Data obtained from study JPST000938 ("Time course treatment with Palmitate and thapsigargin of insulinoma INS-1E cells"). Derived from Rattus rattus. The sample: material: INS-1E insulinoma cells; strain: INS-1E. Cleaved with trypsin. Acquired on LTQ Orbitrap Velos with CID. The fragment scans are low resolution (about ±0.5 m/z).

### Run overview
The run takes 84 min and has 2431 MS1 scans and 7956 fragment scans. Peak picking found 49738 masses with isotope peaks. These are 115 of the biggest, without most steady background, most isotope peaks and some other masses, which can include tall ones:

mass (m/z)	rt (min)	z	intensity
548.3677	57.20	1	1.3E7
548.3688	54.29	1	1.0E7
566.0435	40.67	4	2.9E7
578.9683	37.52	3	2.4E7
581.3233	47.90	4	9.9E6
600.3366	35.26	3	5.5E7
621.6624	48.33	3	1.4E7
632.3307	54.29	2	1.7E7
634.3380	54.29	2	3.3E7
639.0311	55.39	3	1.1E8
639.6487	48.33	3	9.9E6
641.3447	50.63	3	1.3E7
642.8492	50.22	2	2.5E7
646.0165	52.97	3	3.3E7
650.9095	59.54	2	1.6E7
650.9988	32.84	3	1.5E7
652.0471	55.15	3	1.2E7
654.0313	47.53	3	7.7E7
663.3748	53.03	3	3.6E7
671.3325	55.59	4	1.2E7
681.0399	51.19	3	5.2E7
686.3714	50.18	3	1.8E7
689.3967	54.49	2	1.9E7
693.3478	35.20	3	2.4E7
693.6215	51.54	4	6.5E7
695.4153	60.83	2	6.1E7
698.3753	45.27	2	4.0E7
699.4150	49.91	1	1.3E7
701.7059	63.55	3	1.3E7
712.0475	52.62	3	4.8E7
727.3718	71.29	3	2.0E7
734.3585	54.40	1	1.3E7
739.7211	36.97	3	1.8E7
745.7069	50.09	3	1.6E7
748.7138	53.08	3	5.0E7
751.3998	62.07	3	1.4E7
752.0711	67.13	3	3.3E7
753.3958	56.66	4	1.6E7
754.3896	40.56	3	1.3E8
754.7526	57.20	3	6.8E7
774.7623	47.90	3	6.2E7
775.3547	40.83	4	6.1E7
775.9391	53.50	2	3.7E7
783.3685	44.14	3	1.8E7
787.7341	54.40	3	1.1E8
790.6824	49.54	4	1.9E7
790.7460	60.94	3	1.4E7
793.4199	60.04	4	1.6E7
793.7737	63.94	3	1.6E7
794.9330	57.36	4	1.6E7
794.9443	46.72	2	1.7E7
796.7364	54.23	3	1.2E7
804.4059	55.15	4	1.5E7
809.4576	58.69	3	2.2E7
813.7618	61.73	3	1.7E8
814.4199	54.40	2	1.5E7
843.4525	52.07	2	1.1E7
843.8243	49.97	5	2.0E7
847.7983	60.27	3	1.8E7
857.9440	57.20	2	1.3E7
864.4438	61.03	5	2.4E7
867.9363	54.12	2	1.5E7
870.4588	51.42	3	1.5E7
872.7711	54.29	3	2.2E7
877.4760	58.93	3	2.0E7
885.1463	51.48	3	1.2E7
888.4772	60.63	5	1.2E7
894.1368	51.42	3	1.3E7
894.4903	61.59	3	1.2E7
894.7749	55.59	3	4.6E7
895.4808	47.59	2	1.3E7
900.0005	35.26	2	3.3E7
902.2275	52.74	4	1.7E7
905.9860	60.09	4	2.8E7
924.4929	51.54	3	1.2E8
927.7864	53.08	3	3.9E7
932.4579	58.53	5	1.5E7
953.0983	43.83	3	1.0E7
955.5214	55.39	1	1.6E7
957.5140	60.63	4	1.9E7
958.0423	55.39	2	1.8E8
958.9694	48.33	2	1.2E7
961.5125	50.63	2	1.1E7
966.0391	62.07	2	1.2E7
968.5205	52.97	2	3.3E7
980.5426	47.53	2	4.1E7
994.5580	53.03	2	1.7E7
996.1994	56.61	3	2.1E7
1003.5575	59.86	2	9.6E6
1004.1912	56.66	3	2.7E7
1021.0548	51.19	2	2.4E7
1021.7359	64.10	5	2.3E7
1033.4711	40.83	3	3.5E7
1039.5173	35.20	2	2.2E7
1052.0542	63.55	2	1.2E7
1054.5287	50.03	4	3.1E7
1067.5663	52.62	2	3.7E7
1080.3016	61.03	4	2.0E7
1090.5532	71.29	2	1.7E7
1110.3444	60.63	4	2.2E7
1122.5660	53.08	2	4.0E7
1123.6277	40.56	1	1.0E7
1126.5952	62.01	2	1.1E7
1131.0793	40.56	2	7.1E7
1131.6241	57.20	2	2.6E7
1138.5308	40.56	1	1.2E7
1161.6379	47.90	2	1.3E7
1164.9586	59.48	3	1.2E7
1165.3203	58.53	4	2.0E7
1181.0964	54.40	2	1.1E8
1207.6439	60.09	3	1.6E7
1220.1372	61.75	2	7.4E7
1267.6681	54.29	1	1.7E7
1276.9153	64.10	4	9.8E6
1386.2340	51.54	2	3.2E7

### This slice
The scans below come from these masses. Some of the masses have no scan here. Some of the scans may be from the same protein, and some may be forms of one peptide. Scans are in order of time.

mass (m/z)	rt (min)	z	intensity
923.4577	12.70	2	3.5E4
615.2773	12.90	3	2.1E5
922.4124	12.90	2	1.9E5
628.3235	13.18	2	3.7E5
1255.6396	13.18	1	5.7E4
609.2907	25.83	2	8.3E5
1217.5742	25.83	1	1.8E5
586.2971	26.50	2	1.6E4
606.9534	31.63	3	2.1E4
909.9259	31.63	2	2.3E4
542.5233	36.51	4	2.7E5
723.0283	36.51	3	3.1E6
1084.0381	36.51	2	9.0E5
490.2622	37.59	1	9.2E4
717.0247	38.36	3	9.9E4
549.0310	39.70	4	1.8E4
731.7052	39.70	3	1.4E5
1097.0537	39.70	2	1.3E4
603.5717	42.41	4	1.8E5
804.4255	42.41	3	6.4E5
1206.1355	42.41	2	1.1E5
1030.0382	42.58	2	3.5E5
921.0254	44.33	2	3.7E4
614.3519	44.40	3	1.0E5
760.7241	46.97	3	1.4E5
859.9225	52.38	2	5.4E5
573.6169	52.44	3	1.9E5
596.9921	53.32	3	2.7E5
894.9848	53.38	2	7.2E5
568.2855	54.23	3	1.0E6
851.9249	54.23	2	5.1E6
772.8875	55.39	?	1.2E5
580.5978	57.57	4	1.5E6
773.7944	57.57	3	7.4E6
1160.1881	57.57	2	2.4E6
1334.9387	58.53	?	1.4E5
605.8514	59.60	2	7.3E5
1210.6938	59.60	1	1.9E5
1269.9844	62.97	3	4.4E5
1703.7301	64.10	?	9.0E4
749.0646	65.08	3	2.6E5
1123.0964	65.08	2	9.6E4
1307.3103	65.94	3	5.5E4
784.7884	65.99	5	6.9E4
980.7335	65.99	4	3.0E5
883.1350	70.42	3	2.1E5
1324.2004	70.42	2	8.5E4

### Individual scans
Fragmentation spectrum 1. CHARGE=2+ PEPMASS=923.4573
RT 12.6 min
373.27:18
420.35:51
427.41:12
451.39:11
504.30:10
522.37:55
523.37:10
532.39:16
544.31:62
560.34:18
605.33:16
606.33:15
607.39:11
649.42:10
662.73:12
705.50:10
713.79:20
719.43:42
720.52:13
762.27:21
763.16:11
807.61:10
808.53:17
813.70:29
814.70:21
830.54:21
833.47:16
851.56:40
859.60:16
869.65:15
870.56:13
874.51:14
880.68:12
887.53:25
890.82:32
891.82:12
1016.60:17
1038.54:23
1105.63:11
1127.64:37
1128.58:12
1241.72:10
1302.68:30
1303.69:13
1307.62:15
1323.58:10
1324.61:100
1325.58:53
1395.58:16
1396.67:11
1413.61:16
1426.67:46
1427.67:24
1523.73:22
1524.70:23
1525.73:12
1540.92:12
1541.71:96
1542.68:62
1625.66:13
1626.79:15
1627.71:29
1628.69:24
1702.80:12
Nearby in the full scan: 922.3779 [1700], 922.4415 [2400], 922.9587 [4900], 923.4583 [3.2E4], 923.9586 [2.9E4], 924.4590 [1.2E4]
Possible sequences:
1. [+304.2054]-DANNPAENGDAK[+304.2054] with a sodium ion in place of a proton (+21.982 Da); the site is not settled 0.90
Fragment assignments:
y(1) 451.39
y(2) 522.37
y(5) 808.53
y(8) 1127.64
y(9) 1241.72
y(11) 1426.67
b(1) 420.35
b(3) 605.33
b(4) 719.43
b(6) 887.53
b(7) 1038.54
b(10) 1324.61
b(11) 1395.58
y(2)-H2O 504.30
b(10)-NH3 1307.62
y(2) M+1 523.37
b(4) M+1 720.52
y(8) M+1 1128.58
b(10) M+1 1325.58
b(11) M+1 1396.67
y(11) M+1 1427.67

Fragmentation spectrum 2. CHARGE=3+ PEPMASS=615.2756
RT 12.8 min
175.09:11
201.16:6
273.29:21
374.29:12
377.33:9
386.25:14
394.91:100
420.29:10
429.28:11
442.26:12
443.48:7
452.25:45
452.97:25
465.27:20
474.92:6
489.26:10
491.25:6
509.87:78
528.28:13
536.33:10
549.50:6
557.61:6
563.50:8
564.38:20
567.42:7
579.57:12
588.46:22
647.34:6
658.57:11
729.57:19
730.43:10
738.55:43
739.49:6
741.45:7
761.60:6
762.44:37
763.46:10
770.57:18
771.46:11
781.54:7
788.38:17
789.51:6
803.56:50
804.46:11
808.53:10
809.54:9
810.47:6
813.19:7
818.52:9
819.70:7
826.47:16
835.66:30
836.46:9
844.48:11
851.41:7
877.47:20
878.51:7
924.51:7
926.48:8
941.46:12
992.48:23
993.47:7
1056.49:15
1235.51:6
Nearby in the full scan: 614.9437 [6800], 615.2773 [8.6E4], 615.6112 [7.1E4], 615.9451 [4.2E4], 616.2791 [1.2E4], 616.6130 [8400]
Possible sequences:
1. [+304.2054]-C[+57.0215]VM[+15.9949]DDDNEVRDR 0.99
Fragment assignments:
y(1) 175.09
y(6) 788.38
y(6)++ 394.91
y(7)++ 452.25
y(8)++ 509.87
y(9)++ 567.42
b(1) 465.27
b(2) 564.38
b(4) 826.47
b(5) 941.46
b(6) 1056.49
b(11)++ 835.66
y(3)-NH3 429.28
a(2) 536.33
y(6) M+1 789.51

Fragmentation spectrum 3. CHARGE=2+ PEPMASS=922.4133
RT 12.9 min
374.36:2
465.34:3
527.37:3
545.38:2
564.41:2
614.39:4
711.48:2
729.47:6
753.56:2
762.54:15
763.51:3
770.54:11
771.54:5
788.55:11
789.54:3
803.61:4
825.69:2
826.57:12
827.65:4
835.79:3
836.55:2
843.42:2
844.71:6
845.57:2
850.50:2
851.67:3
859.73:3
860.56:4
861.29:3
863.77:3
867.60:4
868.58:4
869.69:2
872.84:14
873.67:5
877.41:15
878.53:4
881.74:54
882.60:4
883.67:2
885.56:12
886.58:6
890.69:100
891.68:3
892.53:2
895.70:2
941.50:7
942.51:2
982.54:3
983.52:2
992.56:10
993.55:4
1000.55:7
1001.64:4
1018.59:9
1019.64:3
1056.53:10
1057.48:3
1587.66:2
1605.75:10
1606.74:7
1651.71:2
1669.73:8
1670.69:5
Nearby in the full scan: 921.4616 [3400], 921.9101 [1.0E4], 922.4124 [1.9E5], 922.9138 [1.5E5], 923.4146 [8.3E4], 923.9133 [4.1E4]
Same neutral mass as scan 2, in a different charge state and at about the same time. Recurring here: that scan's b(1), b(2), b(4), b(5), b(6) and y(6).
Possible sequences:
1. [+304.2054]-C[+57.0215]VM[+15.9949]DDDNEVRDR 0.99
Fragment assignments:
y(4) 545.38
y(6) 788.55
y(8) 1018.59
b(1) 465.34
b(2) 564.41
b(3) 711.48
b(4) 826.57
b(5) 941.50
b(6) 1056.53
b(11) 1669.73
y(4)-H2O 527.37
y(6)-H2O 770.54
y(7)-H2O 885.56
y(8)-H2O 1000.55
b(11)-H2O 1651.71
y(6) M+1 789.54
b(4) M+1 827.65
b(5) M+1 942.51
y(8)-H2O M+1 1001.64
y(8) M+1 1019.64
b(6) M+1 1057.48
b(11) M+1 1670.69

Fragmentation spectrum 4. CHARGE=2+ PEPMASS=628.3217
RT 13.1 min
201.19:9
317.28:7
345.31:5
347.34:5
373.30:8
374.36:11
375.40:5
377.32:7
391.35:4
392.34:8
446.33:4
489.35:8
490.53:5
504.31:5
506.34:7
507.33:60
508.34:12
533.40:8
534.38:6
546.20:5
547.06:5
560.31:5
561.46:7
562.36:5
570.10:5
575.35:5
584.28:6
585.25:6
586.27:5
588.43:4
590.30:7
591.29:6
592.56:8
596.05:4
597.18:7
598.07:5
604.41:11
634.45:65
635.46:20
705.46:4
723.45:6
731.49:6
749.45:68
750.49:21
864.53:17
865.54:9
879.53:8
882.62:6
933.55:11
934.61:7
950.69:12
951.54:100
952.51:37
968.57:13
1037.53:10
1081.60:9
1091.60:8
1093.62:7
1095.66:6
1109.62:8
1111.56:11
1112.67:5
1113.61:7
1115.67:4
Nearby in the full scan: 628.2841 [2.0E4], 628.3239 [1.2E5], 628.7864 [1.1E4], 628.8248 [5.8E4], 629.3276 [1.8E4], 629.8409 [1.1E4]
Possible sequences:
1. [+304.2054]-SDDTSSALR 0.99
Fragment assignments:
y(4) 446.33
y(5) 533.40
y(6) 634.45
y(7) 749.45
y(8) 864.53
b(1) 392.34
b(2) 507.33
b(4) 723.45
b(7) 968.57
b(8) 1081.60
y(7)-H2O 731.49
b(2)-H2O 489.35
b(3)-H2O 604.41
b(4)-H2O 705.46
b(6)-H2O 879.53
b(2) M+1 508.34
y(6) M+1 635.46
y(7) M+1 750.49
y(8) M+1 865.54

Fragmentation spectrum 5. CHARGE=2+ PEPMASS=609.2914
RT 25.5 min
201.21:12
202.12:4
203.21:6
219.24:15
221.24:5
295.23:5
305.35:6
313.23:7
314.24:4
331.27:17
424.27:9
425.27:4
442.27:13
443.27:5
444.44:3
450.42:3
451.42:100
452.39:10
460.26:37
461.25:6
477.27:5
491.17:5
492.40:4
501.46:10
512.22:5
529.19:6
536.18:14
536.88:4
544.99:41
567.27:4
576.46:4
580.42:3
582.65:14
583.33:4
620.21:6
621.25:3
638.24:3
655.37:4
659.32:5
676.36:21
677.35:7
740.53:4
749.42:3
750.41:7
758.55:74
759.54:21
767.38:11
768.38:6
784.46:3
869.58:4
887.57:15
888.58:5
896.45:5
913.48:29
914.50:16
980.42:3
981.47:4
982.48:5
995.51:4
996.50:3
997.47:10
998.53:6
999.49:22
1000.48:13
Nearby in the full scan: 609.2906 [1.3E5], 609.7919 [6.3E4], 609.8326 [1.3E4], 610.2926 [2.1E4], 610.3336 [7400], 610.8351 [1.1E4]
Possible sequences:
1. [+42.0106]-SSNEC[+57.0215]FK[+304.2054] 0.99
Fragment assignments:
y(1) 451.42
y(3) 758.55
y(4) 887.57
y(5)++ 501.46
y(6)++ 544.99
b(3) 331.27
b(4) 460.26
b(5) 620.21
b(6) 767.38
y(2)-H2O 580.42
y(3)-H2O 740.53
y(4)-H2O 869.58
b(3)-H2O 313.23
b(4)-H2O 442.27
b(6)-H2O 749.42
b(6)-NH3 750.41
y(1) M+1 452.39
b(4) M+1 461.25
b(5) M+1 621.25
y(3) M+1 759.54
b(6) M+1 768.38
y(4) M+1 888.58

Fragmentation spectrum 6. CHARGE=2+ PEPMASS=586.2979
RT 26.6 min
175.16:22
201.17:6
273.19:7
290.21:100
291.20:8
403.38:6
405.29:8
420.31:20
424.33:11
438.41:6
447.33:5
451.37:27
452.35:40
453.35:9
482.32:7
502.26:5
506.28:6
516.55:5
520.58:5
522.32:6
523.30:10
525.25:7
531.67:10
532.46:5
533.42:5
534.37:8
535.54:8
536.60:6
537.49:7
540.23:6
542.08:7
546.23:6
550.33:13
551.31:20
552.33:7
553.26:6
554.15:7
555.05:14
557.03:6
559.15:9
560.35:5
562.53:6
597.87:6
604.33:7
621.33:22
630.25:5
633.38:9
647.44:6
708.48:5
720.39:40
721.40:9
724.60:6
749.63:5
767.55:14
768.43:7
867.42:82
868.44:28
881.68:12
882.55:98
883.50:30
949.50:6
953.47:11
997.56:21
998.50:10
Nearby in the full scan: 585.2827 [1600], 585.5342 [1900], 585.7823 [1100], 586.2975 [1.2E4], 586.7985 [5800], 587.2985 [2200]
Possible sequences:
1. [+304.2054]-FVSEDDR 0.99
Fragment assignments:
y(1) 175.16
y(2) 290.21
y(3) 405.29
y(4) 534.37
y(5) 621.33
y(6) 720.39
b(1) 452.35
b(2) 551.31
b(4) 767.55
b(5) 882.55
b(6) 997.56
y(2)-NH3 273.19
y(5)-NH3 604.33
b(4)-H2O 749.63
a(1) 424.33
a(2) 523.30
b(1) M+1 453.35
b(2) M+1 552.33
y(6) M+1 721.40
b(4) M+1 768.43
b(5) M+1 883.50
b(6) M+1 998.50

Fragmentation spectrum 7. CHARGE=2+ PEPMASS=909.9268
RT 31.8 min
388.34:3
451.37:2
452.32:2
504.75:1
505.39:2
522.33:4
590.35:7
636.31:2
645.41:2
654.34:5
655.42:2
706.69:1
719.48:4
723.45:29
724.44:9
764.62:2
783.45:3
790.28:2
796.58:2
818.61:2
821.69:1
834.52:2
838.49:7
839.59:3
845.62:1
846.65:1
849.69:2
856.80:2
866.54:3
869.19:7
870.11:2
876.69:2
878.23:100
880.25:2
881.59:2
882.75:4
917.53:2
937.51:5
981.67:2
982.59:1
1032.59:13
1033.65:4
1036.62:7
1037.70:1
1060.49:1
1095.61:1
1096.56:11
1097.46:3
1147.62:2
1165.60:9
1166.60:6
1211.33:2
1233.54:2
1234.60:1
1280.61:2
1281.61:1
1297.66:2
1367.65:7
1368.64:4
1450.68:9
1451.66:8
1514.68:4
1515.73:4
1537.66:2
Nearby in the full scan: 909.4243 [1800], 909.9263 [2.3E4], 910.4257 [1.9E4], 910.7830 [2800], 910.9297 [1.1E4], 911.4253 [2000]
Possible sequences:
1. [+304.2054]-M[+15.9949]SDEVVDSNPYSR 0.99
Fragment assignments:
y(4) 522.33
y(6) 723.45
y(7) 838.49
y(8) 937.51
y(9) 1036.62
y(10) 1165.60
y(12) 1367.65
b(1) 452.32
b(3) 654.34
b(4) 783.45
b(6) 981.67
b(7) 1096.56
b(9) 1297.66
b(3) M+1 655.42
y(6) M+1 724.44
y(7) M+1 839.59
b(6) M+1 982.59
y(9) M+1 1037.70
b(7) M+1 1097.46
y(12) M+1 1368.64

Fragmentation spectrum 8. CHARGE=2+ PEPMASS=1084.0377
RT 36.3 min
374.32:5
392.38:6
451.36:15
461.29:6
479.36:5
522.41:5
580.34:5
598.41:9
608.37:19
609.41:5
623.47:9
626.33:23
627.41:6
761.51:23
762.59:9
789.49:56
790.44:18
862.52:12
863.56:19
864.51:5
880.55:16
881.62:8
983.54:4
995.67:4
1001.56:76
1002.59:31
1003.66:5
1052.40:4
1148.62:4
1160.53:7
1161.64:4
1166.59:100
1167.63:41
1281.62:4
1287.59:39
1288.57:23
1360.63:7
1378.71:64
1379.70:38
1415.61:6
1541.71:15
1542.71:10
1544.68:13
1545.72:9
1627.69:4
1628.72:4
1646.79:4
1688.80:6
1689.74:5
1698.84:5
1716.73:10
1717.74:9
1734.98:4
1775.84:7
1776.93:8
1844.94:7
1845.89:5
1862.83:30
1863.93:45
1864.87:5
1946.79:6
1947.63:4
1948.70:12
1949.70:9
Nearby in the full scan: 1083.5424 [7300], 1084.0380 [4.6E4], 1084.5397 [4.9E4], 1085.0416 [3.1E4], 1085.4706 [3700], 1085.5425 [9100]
Possible sequences:
1. [+304.2054]-SSFYPDGGGDQETAK[+304.2054] 0.99
Fragment assignments:
y(1) 451.36
y(2) 522.41
y(3) 623.47
y(5) 880.55
y(6) 995.67
y(9) 1166.59
y(10) 1281.62
y(11) 1378.71
y(12) 1541.71
y(14) 1775.84
b(1) 392.38
b(2) 479.36
b(3) 626.33
b(4) 789.49
b(6) 1001.56
b(10) 1287.59
b(11) 1415.61
b(12) 1544.68
b(14) 1716.73
y(5)-H2O 862.52
y(5)-NH3 863.56
y(9)-H2O 1148.62
y(11)-H2O 1360.63
b(2)-H2O 461.29
b(3)-H2O 608.37
b(6)-H2O 983.54
b(13)-H2O 1627.69
b(14)-H2O 1698.84
a(3) 598.41
a(4) 761.51
b(3)-H2O M+1 609.41
b(3) M+1 627.41
b(4) M+1 790.44
y(5)-NH3 M+1 864.51
y(5) M+1 881.62
b(6) M+1 1002.59
y(9) M+1 1167.63
b(10) M+1 1288.57
y(11) M+1 1379.70
y(12) M+1 1542.71
b(12) M+1 1545.72
b(14) M+1 1717.74
y(14) M+1 1776.93

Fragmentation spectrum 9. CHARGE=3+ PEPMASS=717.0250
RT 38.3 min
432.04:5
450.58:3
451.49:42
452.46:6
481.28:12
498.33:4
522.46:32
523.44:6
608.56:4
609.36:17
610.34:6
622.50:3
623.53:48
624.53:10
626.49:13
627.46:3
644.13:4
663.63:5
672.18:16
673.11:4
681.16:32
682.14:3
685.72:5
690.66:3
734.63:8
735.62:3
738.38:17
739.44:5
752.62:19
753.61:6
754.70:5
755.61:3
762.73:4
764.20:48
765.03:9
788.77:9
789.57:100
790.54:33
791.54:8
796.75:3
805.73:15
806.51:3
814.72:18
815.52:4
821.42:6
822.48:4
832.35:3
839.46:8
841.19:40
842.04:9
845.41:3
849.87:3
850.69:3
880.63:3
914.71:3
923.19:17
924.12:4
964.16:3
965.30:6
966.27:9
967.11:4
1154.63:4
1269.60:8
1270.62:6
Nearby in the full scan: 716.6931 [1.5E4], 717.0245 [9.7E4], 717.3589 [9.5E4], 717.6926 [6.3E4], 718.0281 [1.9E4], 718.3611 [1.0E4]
Against scan 8, the neutral mass is about 18.01 Da lighter. Shared peaks include that scan's b(3), b(4), y(1), y(2), y(3) and y(5). Shifted by that mass: that scan's b(10) to 1269.60.
Possible sequences:
1. [+304.2054]-SSFYPD[-18.0106]GGGDQETAK[+304.2054] 0.75
2. [+304.2054]-SSFYPDGGGD[-18.0106]QETAK[+304.2054] 0.05
The peaks do not settle the modification site.
Fragment assignments under the best match:
y(1) 451.49
y(2) 522.46
y(3) 623.53
y(4) 752.62
y(5) 880.63
y(11)++ 681.16
y(12)++ 762.73
b(3) 626.49
b(4) 789.57
b(9) 1154.63
b(10) 1269.60
b(12)++ 764.20
b(13)++ 814.72
y(4)-H2O 734.63
y(11)-H2O++ 672.18
b(13)-H2O++ 805.73
b(14)-H2O++ 841.19
y(1) M+1 452.46
y(2) M+1 523.44
y(3) M+1 624.53
b(3) M+1 627.46
y(4) M+1 753.61
b(4) M+1 790.54
b(10) M+1 1270.62

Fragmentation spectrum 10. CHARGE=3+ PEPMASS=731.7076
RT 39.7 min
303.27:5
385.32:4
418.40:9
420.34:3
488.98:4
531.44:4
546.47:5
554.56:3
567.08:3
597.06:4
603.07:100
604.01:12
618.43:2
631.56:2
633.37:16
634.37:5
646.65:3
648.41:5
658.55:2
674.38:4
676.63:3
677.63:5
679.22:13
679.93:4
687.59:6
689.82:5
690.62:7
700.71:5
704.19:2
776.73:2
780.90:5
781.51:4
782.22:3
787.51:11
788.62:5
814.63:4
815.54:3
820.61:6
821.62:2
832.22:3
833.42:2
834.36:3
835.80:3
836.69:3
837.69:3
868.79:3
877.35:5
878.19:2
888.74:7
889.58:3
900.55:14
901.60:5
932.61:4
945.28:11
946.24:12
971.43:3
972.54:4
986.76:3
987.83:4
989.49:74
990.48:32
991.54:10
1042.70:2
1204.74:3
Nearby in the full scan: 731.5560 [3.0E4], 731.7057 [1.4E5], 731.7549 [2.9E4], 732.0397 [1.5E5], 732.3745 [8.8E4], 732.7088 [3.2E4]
Possible sequences:
1. [+304.2054]-LLSSDRLN[+0.9840]GPSDSNEQR 0.99
Fragment assignments:
y(2) 303.27
y(4) 546.47
y(5) 633.37
y(8) 932.61
y(9) 989.49
b(1) 418.40
b(2) 531.44
b(3) 618.43
b(5) 820.61
b(8) 1204.74
b(8)++ 603.07
b(9)++ 631.56
b(10)++ 679.93
b(15)++ 946.24
y(5) M+1 634.37
b(5) M+1 821.62
y(9) M+1 990.48

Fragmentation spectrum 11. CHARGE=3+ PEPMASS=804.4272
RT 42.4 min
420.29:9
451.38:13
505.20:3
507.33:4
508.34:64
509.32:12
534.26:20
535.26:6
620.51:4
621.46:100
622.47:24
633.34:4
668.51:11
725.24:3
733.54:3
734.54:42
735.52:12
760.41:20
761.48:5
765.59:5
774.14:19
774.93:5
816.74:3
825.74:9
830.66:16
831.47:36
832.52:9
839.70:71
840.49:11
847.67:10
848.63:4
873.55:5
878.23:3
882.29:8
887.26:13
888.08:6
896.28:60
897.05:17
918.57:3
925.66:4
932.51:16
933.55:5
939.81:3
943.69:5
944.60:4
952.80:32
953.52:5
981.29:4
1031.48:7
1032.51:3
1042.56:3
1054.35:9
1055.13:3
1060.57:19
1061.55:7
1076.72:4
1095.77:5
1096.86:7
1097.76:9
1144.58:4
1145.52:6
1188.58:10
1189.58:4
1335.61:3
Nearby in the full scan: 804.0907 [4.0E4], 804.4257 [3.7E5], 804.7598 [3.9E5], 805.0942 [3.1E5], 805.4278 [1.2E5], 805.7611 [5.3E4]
Possible sequences:
1. [+304.2054]-DNPEATQQM[+15.9949]NDLIIGK[+304.2054] 0.99
Fragment assignments:
y(1) 451.38
y(2) 508.34
y(3) 621.46
y(4) 734.54
y(5) 847.67
y(7) 1076.72
b(1) 420.29
b(2) 534.26
b(4) 760.41
b(5) 831.47
b(6) 932.51
b(7) 1060.57
b(8) 1188.58
b(9) 1335.61
b(9)++ 668.51
b(12)++ 839.70
b(13)++ 896.28
b(14)++ 952.80
b(7)-H2O 1042.56
b(11)-H2O++ 774.14
b(12)-H2O++ or y(5)-NH3 830.66
y(2) M+1 509.32
b(2) M+1 535.26
y(3) M+1 622.47
y(4) M+1 735.52
b(4) M+1 761.48
b(5) M+1 832.52
y(5) M+1 848.63
b(6) M+1 933.55
b(7) M+1 1061.55
b(8) M+1 1189.58

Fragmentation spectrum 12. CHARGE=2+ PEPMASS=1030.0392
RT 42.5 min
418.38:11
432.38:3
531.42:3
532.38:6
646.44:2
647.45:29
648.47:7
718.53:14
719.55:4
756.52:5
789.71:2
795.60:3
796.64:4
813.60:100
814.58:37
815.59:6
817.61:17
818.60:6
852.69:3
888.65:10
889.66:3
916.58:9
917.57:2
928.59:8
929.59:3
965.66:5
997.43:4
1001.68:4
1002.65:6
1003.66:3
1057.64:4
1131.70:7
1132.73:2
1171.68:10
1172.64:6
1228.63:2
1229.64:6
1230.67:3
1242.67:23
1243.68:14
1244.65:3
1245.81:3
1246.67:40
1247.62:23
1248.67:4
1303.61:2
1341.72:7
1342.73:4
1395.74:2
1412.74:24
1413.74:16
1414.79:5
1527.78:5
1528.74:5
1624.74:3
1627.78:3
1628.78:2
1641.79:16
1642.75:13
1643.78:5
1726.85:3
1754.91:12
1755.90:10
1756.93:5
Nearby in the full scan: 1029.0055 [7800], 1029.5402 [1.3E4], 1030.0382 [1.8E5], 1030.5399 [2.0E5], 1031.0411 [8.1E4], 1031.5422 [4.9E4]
Possible sequences:
1. [+304.2054]-INDAVANEDGPQVVTGR 0.99
Fragment assignments:
y(4) 432.38
y(5) 531.42
y(7) 756.52
y(8) 813.60
y(9) 928.59
y(10) 1057.64
y(11) 1171.68
y(12) 1242.67
y(13) 1341.72
y(14) 1412.74
y(15) 1527.78
y(16) 1641.79
b(1) 418.38
b(2) 532.38
b(3) 647.45
b(4) 718.53
b(5) 817.61
b(6) 888.65
b(7) 1002.65
b(8) 1131.70
b(9) 1246.67
b(10) 1303.61
b(12) 1528.74
b(13) 1627.78
b(14) 1726.85
y(8)-H2O 795.60
y(14)-NH3 1395.74
b(9)-H2O 1228.63
b(9)-NH3 1229.64
b(3) M+1 648.47
b(4) M+1 719.55
y(8) M+1 814.58
b(5) M+1 818.60
b(6) M+1 889.66
y(9) M+1 929.59
b(7) M+1 1003.66
b(8) M+1 1132.73
y(11) M+1 1172.64
b(9)-NH3 M+1 1230.67
y(12) M+1 1243.68
b(9) M+1 1247.62
y(13) M+1 1342.73
y(14) M+1 1413.74
b(13) M+1 1628.78
y(16) M+1 1642.75

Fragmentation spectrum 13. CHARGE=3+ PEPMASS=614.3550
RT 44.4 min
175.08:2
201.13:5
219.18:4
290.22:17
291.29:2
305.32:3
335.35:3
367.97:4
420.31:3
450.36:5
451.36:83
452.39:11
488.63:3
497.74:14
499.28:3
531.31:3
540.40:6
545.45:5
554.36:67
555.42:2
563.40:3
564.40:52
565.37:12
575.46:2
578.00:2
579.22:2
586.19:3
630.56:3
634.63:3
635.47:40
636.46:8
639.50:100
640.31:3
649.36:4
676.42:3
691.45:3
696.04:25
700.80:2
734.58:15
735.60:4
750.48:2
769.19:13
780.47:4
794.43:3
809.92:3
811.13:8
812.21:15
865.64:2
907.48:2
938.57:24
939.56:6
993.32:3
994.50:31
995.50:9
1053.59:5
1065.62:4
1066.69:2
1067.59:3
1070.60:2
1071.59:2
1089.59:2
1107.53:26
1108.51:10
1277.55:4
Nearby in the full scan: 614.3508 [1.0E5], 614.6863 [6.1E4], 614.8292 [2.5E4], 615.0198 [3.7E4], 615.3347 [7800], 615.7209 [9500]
Possible sequences:
1. [+304.2054]-DTQTDEIVALK[+304.2054] 0.99
Fragment assignments:
y(1) 451.36
y(2) 564.40
y(3) 635.47
y(4) 734.58
b(1) 420.31
b(3) 649.36
b(4) 750.48
b(6) 994.50
b(6)++ 497.74
b(7) 1107.53
b(7)++ 554.36
b(9) 1277.55
b(9)++ 639.50
b(10)++ 696.04
b(7)-H2O 1089.59
y(1) M+1 452.39
y(2) M+1 565.37
y(3) M+1 636.46
y(4) M+1 735.60
b(6) M+1 995.50
b(7) M+1 1108.51

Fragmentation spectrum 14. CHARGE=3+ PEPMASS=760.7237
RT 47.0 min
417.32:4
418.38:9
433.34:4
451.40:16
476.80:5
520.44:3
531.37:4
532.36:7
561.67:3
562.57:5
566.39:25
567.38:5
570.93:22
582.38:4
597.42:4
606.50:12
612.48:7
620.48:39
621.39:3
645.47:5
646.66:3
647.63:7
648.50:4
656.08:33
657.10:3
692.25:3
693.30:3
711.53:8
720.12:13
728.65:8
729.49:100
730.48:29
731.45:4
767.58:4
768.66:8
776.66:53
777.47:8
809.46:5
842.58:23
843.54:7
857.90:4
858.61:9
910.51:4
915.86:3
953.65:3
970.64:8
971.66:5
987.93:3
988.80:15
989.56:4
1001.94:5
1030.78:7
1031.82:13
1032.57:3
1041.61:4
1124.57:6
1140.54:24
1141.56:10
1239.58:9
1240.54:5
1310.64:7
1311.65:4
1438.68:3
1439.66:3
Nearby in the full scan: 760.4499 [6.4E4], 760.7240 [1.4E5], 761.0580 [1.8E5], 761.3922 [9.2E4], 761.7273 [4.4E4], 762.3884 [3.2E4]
Possible sequences: not identified

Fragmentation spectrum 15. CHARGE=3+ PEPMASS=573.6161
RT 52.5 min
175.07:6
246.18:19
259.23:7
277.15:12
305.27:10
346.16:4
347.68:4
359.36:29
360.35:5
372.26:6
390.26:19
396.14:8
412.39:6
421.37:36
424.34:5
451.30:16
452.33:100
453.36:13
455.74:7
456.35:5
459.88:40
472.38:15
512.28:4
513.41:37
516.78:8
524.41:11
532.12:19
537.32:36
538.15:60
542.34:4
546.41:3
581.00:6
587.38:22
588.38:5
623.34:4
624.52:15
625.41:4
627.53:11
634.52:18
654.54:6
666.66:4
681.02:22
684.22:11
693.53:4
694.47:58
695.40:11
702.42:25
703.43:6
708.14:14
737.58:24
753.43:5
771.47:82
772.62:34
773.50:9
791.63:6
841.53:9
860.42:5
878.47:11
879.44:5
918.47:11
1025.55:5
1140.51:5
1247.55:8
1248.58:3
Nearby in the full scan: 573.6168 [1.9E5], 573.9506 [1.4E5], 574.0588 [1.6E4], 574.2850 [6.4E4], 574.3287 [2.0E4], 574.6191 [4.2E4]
Possible sequences:
1. [+304.2054]-FLEM[+31.9898]C[+57.0215]DDLLAR 0.90
Fragment assignments:
y(1) 175.07
y(2) 246.18
y(3) 359.36
y(4) 472.38
y(5) 587.38
y(6) 702.42
y(8) 1025.55
y(8)++ 513.41
y(10)++ 634.52
b(1) 452.33
b(3) 694.47
b(7) 1247.55
b(7)++ 624.52
b(8)++ 681.02
b(9)++ 737.58
a(1) 424.34
a(2) 537.32
y(3) M+1 360.35
b(1) M+1 453.36
y(5) M+1 588.38
b(3) M+1 695.40
y(6) M+1 703.43
b(7) M+1 1248.58

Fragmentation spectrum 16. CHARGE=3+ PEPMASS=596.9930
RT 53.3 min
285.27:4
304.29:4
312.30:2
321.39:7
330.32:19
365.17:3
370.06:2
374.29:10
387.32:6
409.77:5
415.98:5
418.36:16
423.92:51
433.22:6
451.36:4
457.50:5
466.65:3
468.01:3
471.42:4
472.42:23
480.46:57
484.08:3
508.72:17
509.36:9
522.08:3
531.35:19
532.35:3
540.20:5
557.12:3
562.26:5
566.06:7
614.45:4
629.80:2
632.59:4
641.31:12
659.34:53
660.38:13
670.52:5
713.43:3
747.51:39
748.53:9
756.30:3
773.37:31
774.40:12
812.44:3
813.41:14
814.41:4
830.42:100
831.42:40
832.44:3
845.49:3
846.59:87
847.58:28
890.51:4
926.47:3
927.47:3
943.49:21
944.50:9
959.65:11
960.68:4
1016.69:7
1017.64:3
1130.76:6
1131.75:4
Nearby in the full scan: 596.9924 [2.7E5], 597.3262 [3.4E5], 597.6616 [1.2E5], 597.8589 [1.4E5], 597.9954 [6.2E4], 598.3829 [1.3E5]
Possible sequences:
1. [+304.2054]-IITDVIGNPEEER 0.99
Fragment assignments:
y(2) 304.29
y(3) 433.22
y(4) 562.26
y(5) 659.34
y(5)++ 330.32
y(6) 773.37
y(6)++ 387.32
y(7) 830.42
y(8) 943.49
y(8)++ 472.42
y(11)++ 629.80
b(1) 418.36
b(2) 531.35
b(3) 632.59
b(4) 747.51
b(4)++ 374.29
b(5) 846.59
b(5)++ 423.92
b(6) 959.65
b(6)++ 480.46
b(7) 1016.69
b(7)++ 508.72
b(8) 1130.76
b(8)++ 566.06
y(5)-H2O 641.31
y(7)-H2O 812.44
y(7)-NH3 813.41
y(8)-NH3 926.47
b(2) M+1 532.35
y(5) M+1 660.38
b(4) M+1 748.53
y(6) M+1 774.40
y(7)-NH3 M+1 814.41
y(7) M+1 831.42
b(5) M+1 847.58
y(8) M+1 944.50
b(6) M+1 960.68
b(7) M+1 1017.64
b(8) M+1 1131.75

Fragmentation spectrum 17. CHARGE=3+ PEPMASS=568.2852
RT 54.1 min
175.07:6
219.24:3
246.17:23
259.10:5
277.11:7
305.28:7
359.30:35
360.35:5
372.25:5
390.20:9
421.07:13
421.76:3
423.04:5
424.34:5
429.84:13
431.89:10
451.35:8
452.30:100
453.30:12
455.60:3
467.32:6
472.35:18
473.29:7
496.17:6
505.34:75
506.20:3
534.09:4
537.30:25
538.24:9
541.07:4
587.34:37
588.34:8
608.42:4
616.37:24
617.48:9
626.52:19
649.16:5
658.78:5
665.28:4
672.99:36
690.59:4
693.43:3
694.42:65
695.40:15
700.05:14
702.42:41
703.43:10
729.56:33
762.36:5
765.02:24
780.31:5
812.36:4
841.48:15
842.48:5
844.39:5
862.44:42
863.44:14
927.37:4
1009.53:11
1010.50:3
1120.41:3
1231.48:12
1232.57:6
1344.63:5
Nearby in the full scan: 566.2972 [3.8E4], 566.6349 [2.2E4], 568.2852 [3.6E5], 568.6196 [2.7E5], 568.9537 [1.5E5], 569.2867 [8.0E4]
Relative to scan 15, the neutral mass is about 15.99 Da lighter. Shared peaks include scan 15's b(1), b(3), y(1), y(2), y(3), y(4), y(5) and y(6). Moved by the same mass, divided by the ion's charge: that scan's b(7) to 1231.48, b(7)++ to 616.37, b(8)++ to 672.99, b(9)++ to 729.56, y(8) to 1009.53.
Possible sequences:
1. [+304.2054]-FLEM[+15.9949]C[+57.0215]DDLLAR 0.99
Fragment assignments:
y(1) 175.07
y(2) 246.17
y(3) 359.30
y(4) 472.35
y(5) 587.34
y(6) 702.42
y(7) 862.44
y(7)++ 431.89
y(8) 1009.53
y(8)++ 505.34
y(10)++ 626.52
b(1) 452.30
b(3) 694.42
b(4) 841.48
b(7) 1231.48
b(7)++ 616.37
b(8) 1344.63
b(8)++ 672.99
b(9)++ 729.56
b(10)++ 765.02
y(7)-H2O 844.39
a(1) 424.34
a(2) 537.30
y(3) M+1 360.35
b(1) M+1 453.30
y(4) M+1 473.29
y(5) M+1 588.34
b(3) M+1 695.40
y(6) M+1 703.43
b(4) M+1 842.48
y(7) M+1 863.44
y(8) M+1 1010.50
b(7) M+1 1232.57

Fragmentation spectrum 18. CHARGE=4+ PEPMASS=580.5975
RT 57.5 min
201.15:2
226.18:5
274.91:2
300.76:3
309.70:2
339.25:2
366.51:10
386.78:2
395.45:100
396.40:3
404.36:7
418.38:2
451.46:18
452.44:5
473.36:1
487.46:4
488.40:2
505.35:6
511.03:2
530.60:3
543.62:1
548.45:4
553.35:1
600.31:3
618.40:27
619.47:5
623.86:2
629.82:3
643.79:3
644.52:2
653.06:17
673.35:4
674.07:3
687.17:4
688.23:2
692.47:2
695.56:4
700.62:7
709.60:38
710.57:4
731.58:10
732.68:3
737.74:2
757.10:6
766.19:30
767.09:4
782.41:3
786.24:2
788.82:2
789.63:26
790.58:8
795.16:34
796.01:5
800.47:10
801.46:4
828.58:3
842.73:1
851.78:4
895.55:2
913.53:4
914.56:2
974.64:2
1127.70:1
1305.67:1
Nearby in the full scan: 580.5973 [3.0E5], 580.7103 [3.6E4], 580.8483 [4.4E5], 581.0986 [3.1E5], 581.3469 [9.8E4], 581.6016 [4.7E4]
Possible sequences:
1. [+304.2054]-VTILN[+0.9840]GASQDLIPQLK[+304.2054] 0.95
Fragment assignments:
y(1) 451.46
y(4) 789.63
y(4)++ 395.45
y(11)++ 737.74
y(12)++ 795.16
y(13)++ 851.78
b(1) 404.36
b(2) 505.35
b(3) 618.40
b(4) 731.58
b(4)++ 366.51
b(7) 974.64
b(10)++ 653.06
b(11)++ 709.60
b(12)++ 766.19
b(2)-H2O 487.46
b(5)-H2O 828.58
b(12)-H2O++ 757.10
y(1) M+1 452.44
b(3) M+1 619.47
b(4) M+1 732.68
y(4) M+1 790.58

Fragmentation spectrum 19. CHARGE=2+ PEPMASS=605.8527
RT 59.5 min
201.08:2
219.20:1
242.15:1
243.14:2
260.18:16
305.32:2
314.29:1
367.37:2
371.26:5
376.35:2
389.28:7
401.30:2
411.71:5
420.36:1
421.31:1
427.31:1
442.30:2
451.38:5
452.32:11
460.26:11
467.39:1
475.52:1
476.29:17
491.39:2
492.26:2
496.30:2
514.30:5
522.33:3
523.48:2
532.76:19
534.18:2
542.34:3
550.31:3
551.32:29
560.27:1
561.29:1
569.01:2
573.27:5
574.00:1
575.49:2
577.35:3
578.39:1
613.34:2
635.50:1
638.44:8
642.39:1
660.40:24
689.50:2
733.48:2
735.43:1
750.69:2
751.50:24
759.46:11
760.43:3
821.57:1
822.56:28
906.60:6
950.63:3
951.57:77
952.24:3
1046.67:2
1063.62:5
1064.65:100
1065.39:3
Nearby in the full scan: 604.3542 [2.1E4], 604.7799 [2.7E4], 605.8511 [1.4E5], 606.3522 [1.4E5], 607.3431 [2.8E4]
Possible sequences:
1. [+304.2054]-FVSLAELQ 0.99
Fragment assignments:
y(2) 260.18
y(3) 389.28
y(4) 460.26
y(5) 573.27
y(6) 660.40
y(7) 759.46
b(1) 452.32
b(2) 551.32
b(3) 638.44
b(4) 751.50
b(5) 822.56
b(6) 951.57
b(7) 1064.65
y(2)-NH3 243.14
y(3)-H2O 371.26
b(4)-H2O 733.48
y(7) M+1 760.43

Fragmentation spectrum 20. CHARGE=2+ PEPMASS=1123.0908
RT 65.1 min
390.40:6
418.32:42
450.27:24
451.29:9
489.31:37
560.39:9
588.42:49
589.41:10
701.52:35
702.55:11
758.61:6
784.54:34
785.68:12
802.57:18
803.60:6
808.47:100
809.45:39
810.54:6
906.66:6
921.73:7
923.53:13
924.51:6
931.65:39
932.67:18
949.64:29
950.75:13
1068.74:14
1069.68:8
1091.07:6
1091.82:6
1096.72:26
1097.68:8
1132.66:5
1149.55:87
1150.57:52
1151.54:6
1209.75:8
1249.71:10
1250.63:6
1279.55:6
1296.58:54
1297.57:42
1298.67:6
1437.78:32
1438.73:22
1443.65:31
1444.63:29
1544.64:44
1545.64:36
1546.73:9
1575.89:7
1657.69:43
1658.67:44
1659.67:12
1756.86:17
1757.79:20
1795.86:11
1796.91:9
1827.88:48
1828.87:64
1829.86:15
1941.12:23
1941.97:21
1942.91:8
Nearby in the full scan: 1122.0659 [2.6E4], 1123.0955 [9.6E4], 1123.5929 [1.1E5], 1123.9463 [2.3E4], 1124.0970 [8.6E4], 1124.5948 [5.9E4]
Possible sequences:
1. [+304.2054]-IAVLTFFPEN[+0.9840]GVSDFQR 0.98
Fragment assignments:
y(3) 450.27
y(7) 808.47
y(8) 923.53
y(10) 1149.55
y(11) 1296.58
y(12) 1443.65
y(13) 1544.64
y(14) 1657.69
y(15) 1756.86
y(16) 1827.88
b(1) 418.32
b(2) 489.31
b(3) 588.42
b(4) 701.52
b(5) 802.57
b(6) 949.64
b(7) 1096.72
b(10) 1437.78
b(14) 1795.86
y(10)-NH3 1132.66
y(11)-NH3 1279.55
b(5)-H2O 784.54
b(6)-H2O 931.65
b(12)-H2O 1575.89
a(1) 390.40
a(3) 560.39
a(6) 921.73
a(7) 1068.74
y(3) M+1 451.29
b(3) M+1 589.41
b(4) M+1 702.55
b(5)-H2O M+1 785.68
b(5) M+1 803.60
y(7) M+1 809.45
y(8) M+1 924.51
b(6)-H2O M+1 932.67
b(6) M+1 950.75
b(7) M+1 1097.68
y(10) M+1 1150.57
y(11) M+1 1297.57
b(10) M+1 1438.73
y(12) M+1 1444.63
y(13) M+1 1545.64
y(14) M+1 1658.67
y(15) M+1 1757.79
b(14) M+1 1796.91
y(16) M+1 1828.87

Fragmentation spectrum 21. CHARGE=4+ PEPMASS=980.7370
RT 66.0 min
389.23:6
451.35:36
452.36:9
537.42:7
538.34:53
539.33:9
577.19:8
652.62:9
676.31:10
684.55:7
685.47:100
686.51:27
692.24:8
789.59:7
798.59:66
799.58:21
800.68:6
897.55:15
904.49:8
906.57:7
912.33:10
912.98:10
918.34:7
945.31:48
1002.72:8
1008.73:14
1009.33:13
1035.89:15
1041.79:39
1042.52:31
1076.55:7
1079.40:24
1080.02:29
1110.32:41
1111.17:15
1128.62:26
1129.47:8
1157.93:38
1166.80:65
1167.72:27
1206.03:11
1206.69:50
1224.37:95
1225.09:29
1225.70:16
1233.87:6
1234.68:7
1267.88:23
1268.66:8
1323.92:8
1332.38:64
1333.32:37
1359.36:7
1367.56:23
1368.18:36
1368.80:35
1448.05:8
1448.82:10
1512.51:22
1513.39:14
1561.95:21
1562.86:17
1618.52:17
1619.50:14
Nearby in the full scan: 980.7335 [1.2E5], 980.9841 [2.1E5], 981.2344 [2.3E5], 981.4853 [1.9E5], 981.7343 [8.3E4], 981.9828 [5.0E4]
Possible sequences:
1. [+304.2054]-FYC[+57.0215]VLSTEASEEDLNRLDSEAC[+57.0215]EVLFSK[+304.2054] 0.90
Fragment assignments:
y(1) 451.35
y(2) 538.34
y(3) 685.47
y(4) 798.59
y(5) 897.55
b(16)++ 1110.32
b(17)++ 1166.80
b(18)++ 1224.37
b(19)++ 1267.88
b(20)++ 1332.38
b(21)++ 1367.56
b(22)++ 1448.05
b(23)++ 1512.51
b(24)++ 1561.95
b(25)++ 1618.52
y(6)-H2O 1008.73
y(2) M+1 539.33
y(3) M+1 686.51
y(4) M+1 799.58

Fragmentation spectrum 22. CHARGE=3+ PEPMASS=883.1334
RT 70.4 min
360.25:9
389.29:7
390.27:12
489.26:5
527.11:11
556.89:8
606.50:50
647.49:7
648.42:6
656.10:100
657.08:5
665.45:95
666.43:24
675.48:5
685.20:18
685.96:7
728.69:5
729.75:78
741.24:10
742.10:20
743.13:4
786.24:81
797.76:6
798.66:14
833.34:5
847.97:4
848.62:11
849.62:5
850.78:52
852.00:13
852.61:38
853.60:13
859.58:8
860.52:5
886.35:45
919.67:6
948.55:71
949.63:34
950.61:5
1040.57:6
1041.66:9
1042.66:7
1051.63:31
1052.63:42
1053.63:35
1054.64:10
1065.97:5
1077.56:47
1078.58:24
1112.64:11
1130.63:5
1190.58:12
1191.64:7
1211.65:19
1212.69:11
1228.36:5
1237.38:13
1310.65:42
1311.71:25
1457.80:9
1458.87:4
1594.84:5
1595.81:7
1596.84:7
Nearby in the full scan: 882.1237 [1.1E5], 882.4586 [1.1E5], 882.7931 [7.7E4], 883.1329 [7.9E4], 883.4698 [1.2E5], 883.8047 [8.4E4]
Possible sequences:
1. [+304.2054]-TAEFVPYVVFIEAPDFETLR 0.99
Fragment assignments:
y(3) 389.29
y(5) 665.45
y(8) 948.55
y(9) 1077.56
y(10) 1190.58
b(3) 606.50
b(5) 852.61
b(7) 1112.64
b(8) 1211.65
b(9) 1310.65
b(9)++ 656.10
b(10) 1457.80
b(10)++ 729.75
b(11)++ 786.24
b(12)++ 850.78
b(13)++ 886.35
b(16)++ 1065.97
b(19)++ 1237.38
y(5)-H2O 647.49
y(7)-H2O 859.58
b(19)-H2O++ 1228.36
y(5) M+1 666.43
b(5) M+1 853.60
y(9) M+1 1078.58
y(10) M+1 1191.64
b(8) M+1 1212.69
b(9) M+1 1311.71
b(10) M+1 1458.87

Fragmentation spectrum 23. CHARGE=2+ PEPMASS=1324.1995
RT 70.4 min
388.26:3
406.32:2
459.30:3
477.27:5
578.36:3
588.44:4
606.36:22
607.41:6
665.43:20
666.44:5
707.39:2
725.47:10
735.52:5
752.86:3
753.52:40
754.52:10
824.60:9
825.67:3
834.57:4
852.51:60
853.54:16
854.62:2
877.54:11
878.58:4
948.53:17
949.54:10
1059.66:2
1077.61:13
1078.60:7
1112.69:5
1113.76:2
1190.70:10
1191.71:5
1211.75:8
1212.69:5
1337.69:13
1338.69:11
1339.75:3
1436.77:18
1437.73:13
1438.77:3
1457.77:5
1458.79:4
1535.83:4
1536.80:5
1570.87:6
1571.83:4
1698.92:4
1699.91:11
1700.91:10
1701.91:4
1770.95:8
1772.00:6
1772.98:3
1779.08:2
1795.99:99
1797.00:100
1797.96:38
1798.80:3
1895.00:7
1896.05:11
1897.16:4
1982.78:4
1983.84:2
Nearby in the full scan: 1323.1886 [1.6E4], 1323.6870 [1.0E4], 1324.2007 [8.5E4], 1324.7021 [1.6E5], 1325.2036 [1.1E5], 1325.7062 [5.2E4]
Same neutral mass as scan 22, at another charge and at about the same time. The peaks in common include that scan's b(5), b(7), b(8), b(10), y(5), y(8), y(9) and y(10).
Possible sequences:
1. [+304.2054]-TAEFVPYVVFIEAPDFETLR 0.99
Fragment assignments:
y(5) 665.43
y(7) 877.54
y(8) 948.53
y(9) 1077.61
y(10) 1190.70
y(11) 1337.69
y(12) 1436.77
y(13) 1535.83
y(14) 1698.92
y(15) 1795.99
y(16) 1895.00
b(1) 406.32
b(2) 477.27
b(3) 606.36
b(4) 753.52
b(5) 852.51
b(6) 949.54
b(7) 1112.69
b(8) 1211.75
b(10) 1457.77
b(11) 1570.87
b(12) 1699.91
b(13) 1770.95
y(9)-H2O 1059.66
y(15)-NH3 1779.08
b(2)-H2O 459.30
b(3)-H2O 588.44
b(4)-H2O 735.52
b(5)-H2O 834.57
a(3) 578.36
a(4) 725.47
a(5) 824.60
b(3) M+1 607.41
y(5) M+1 666.44
b(4) M+1 754.52
b(5) M+1 853.54
y(7) M+1 878.58
y(9) M+1 1078.60
b(7) M+1 1113.76
y(10) M+1 1191.71
b(8) M+1 1212.69
y(11) M+1 1338.69
y(12) M+1 1437.73
b(10) M+1 1458.79
y(13) M+1 1536.80
b(11) M+1 1571.83
b(12) M+1 1700.91
b(13) M+1 1772.00
y(15) M+1 1797.00

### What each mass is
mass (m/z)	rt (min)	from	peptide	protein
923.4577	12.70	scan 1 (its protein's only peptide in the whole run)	[+304.2054]-DANNPAENGDAK[+304.2054] with a sodium ion in place of a proton (+21.982 Da) (unlocalised)	Non-histone chromosomal protein HMG-17 (A0A8I6AC51) (rests on one peptide)
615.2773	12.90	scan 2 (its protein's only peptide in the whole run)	[+304.2054]-C[+57.0215]VM[+15.9949]DDDNEVRDR	Copg1 (rests on one peptide)
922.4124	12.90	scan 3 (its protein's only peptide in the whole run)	[+304.2054]-C[+57.0215]VM[+15.9949]DDDNEVRDR	Copg1 (rests on one peptide)
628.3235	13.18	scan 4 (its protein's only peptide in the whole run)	[+304.2054]-SDDTSSALR	Fadd (rests on one peptide)
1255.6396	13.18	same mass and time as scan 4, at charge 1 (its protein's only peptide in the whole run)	[+304.2054]-SDDTSSALR	Fadd (rests on one peptide)
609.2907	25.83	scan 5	[+42.0106]-SSNEC[+57.0215]FK[+304.2054]	Cnbp
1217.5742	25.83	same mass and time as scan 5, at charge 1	[+42.0106]-SSNEC[+57.0215]FK[+304.2054]	Cnbp
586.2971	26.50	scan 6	[+304.2054]-FVSEDDR	Hspa4
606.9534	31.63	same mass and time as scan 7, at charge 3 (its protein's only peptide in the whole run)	[+304.2054]-M[+15.9949]SDEVVDSNPYSR	Uba5 (rests on one peptide)
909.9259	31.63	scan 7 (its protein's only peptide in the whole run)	[+304.2054]-M[+15.9949]SDEVVDSNPYSR	Uba5 (rests on one peptide)
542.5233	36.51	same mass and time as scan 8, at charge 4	[+304.2054]-SSFYPDGGGDQETAK[+304.2054]	Mitochondrial fission regulator (Q7TP73)
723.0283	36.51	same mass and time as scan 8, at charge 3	[+304.2054]-SSFYPDGGGDQETAK[+304.2054]	Mitochondrial fission regulator (Q7TP73)
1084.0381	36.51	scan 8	[+304.2054]-SSFYPDGGGDQETAK[+304.2054]	Mitochondrial fission regulator (Q7TP73)
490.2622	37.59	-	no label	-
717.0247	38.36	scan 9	[+304.2054]-SSFYPD[-18.0106]GGGDQETAK[+304.2054] (site uncertain)	Mitochondrial fission regulator (Q7TP73)
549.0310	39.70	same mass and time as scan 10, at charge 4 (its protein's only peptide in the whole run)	[+304.2054]-LLSSDRLN[+0.9840]GPSDSNEQR	Magi3 (rests on one peptide)
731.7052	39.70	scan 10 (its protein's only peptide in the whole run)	[+304.2054]-LLSSDRLN[+0.9840]GPSDSNEQR	Magi3 (rests on one peptide)
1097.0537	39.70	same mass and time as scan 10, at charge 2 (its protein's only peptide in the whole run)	[+304.2054]-LLSSDRLN[+0.9840]GPSDSNEQR	Magi3 (rests on one peptide)
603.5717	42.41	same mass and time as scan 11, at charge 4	[+304.2054]-DNPEATQQM[+15.9949]NDLIIGK[+304.2054]	Ubr4
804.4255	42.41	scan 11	[+304.2054]-DNPEATQQM[+15.9949]NDLIIGK[+304.2054]	Ubr4
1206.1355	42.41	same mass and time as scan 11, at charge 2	[+304.2054]-DNPEATQQM[+15.9949]NDLIIGK[+304.2054]	Ubr4
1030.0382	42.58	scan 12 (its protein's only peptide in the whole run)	[+304.2054]-INDAVANEDGPQVVTGR	Pitpnm2 (rests on one peptide)
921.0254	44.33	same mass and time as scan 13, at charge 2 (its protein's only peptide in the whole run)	[+304.2054]-DTQTDEIVALK[+304.2054]	Cdk10 (rests on one peptide)
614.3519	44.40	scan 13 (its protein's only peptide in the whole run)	[+304.2054]-DTQTDEIVALK[+304.2054]	Cdk10 (rests on one peptide)
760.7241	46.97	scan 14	no label	-
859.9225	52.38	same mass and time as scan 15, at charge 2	[+304.2054]-FLEM[+31.9898]C[+57.0215]DDLLAR	Hspa4
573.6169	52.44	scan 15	[+304.2054]-FLEM[+31.9898]C[+57.0215]DDLLAR	Hspa4
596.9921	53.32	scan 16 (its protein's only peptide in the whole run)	[+304.2054]-IITDVIGNPEEER	Smarcd2 (rests on one peptide)
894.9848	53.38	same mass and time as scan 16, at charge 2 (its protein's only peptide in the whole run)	[+304.2054]-IITDVIGNPEEER	Smarcd2 (rests on one peptide)
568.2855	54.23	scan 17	[+304.2054]-FLEM[+15.9949]C[+57.0215]DDLLAR	Hspa4
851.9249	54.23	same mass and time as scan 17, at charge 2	[+304.2054]-FLEM[+15.9949]C[+57.0215]DDLLAR	Hspa4
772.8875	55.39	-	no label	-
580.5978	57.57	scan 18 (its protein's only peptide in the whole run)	[+304.2054]-VTILN[+0.9840]GASQDLIPQLK[+304.2054]	Comt (rests on one peptide)
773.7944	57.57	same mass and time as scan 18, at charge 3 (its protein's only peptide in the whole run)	[+304.2054]-VTILN[+0.9840]GASQDLIPQLK[+304.2054]	Comt (rests on one peptide)
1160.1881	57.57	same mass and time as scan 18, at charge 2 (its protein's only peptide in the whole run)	[+304.2054]-VTILN[+0.9840]GASQDLIPQLK[+304.2054]	Comt (rests on one peptide)
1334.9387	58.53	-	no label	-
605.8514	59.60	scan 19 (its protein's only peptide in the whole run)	[+304.2054]-FVSLAELQ	Ephx1 (rests on one peptide)
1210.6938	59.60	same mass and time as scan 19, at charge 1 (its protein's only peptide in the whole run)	[+304.2054]-FVSLAELQ	Ephx1 (rests on one peptide)
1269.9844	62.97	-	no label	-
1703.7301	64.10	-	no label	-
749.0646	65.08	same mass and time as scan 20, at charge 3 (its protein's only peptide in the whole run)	[+304.2054]-IAVLTFFPEN[+0.9840]GVSDFQR	Thnsl1 (rests on one peptide)
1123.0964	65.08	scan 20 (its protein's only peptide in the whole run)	[+304.2054]-IAVLTFFPEN[+0.9840]GVSDFQR	Thnsl1 (rests on one peptide)
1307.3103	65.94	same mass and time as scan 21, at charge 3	[+304.2054]-FYC[+57.0215]VLSTEASEEDLNRLDSEAC[+57.0215]EVLFSK[+304.2054]	Ubr4
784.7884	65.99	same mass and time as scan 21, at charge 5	[+304.2054]-FYC[+57.0215]VLSTEASEEDLNRLDSEAC[+57.0215]EVLFSK[+304.2054]	Ubr4
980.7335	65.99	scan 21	[+304.2054]-FYC[+57.0215]VLSTEASEEDLNRLDSEAC[+57.0215]EVLFSK[+304.2054]	Ubr4
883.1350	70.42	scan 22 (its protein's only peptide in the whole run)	[+304.2054]-TAEFVPYVVFIEAPDFETLR	Mpp2 (rests on one peptide)
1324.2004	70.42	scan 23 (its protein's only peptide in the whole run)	[+304.2054]-TAEFVPYVVFIEAPDFETLR	Mpp2 (rests on one peptide)

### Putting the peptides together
- Scans 6, 15 and 17: 2 peptides of Heat shock 70 kDa protein 4 (Hspa4, O88600, Rattus norvegicus). These scans cover residues 306-316 and 639-645 of its 840 residues.
- Scans 11 and 21: 2 peptides of E3 ubiquitin-protein ligase UBR4 (Ubr4, Q2TL32, Rattus norvegicus). These scans cover residues 934-961 and 3946-3961 of its 5194 residues.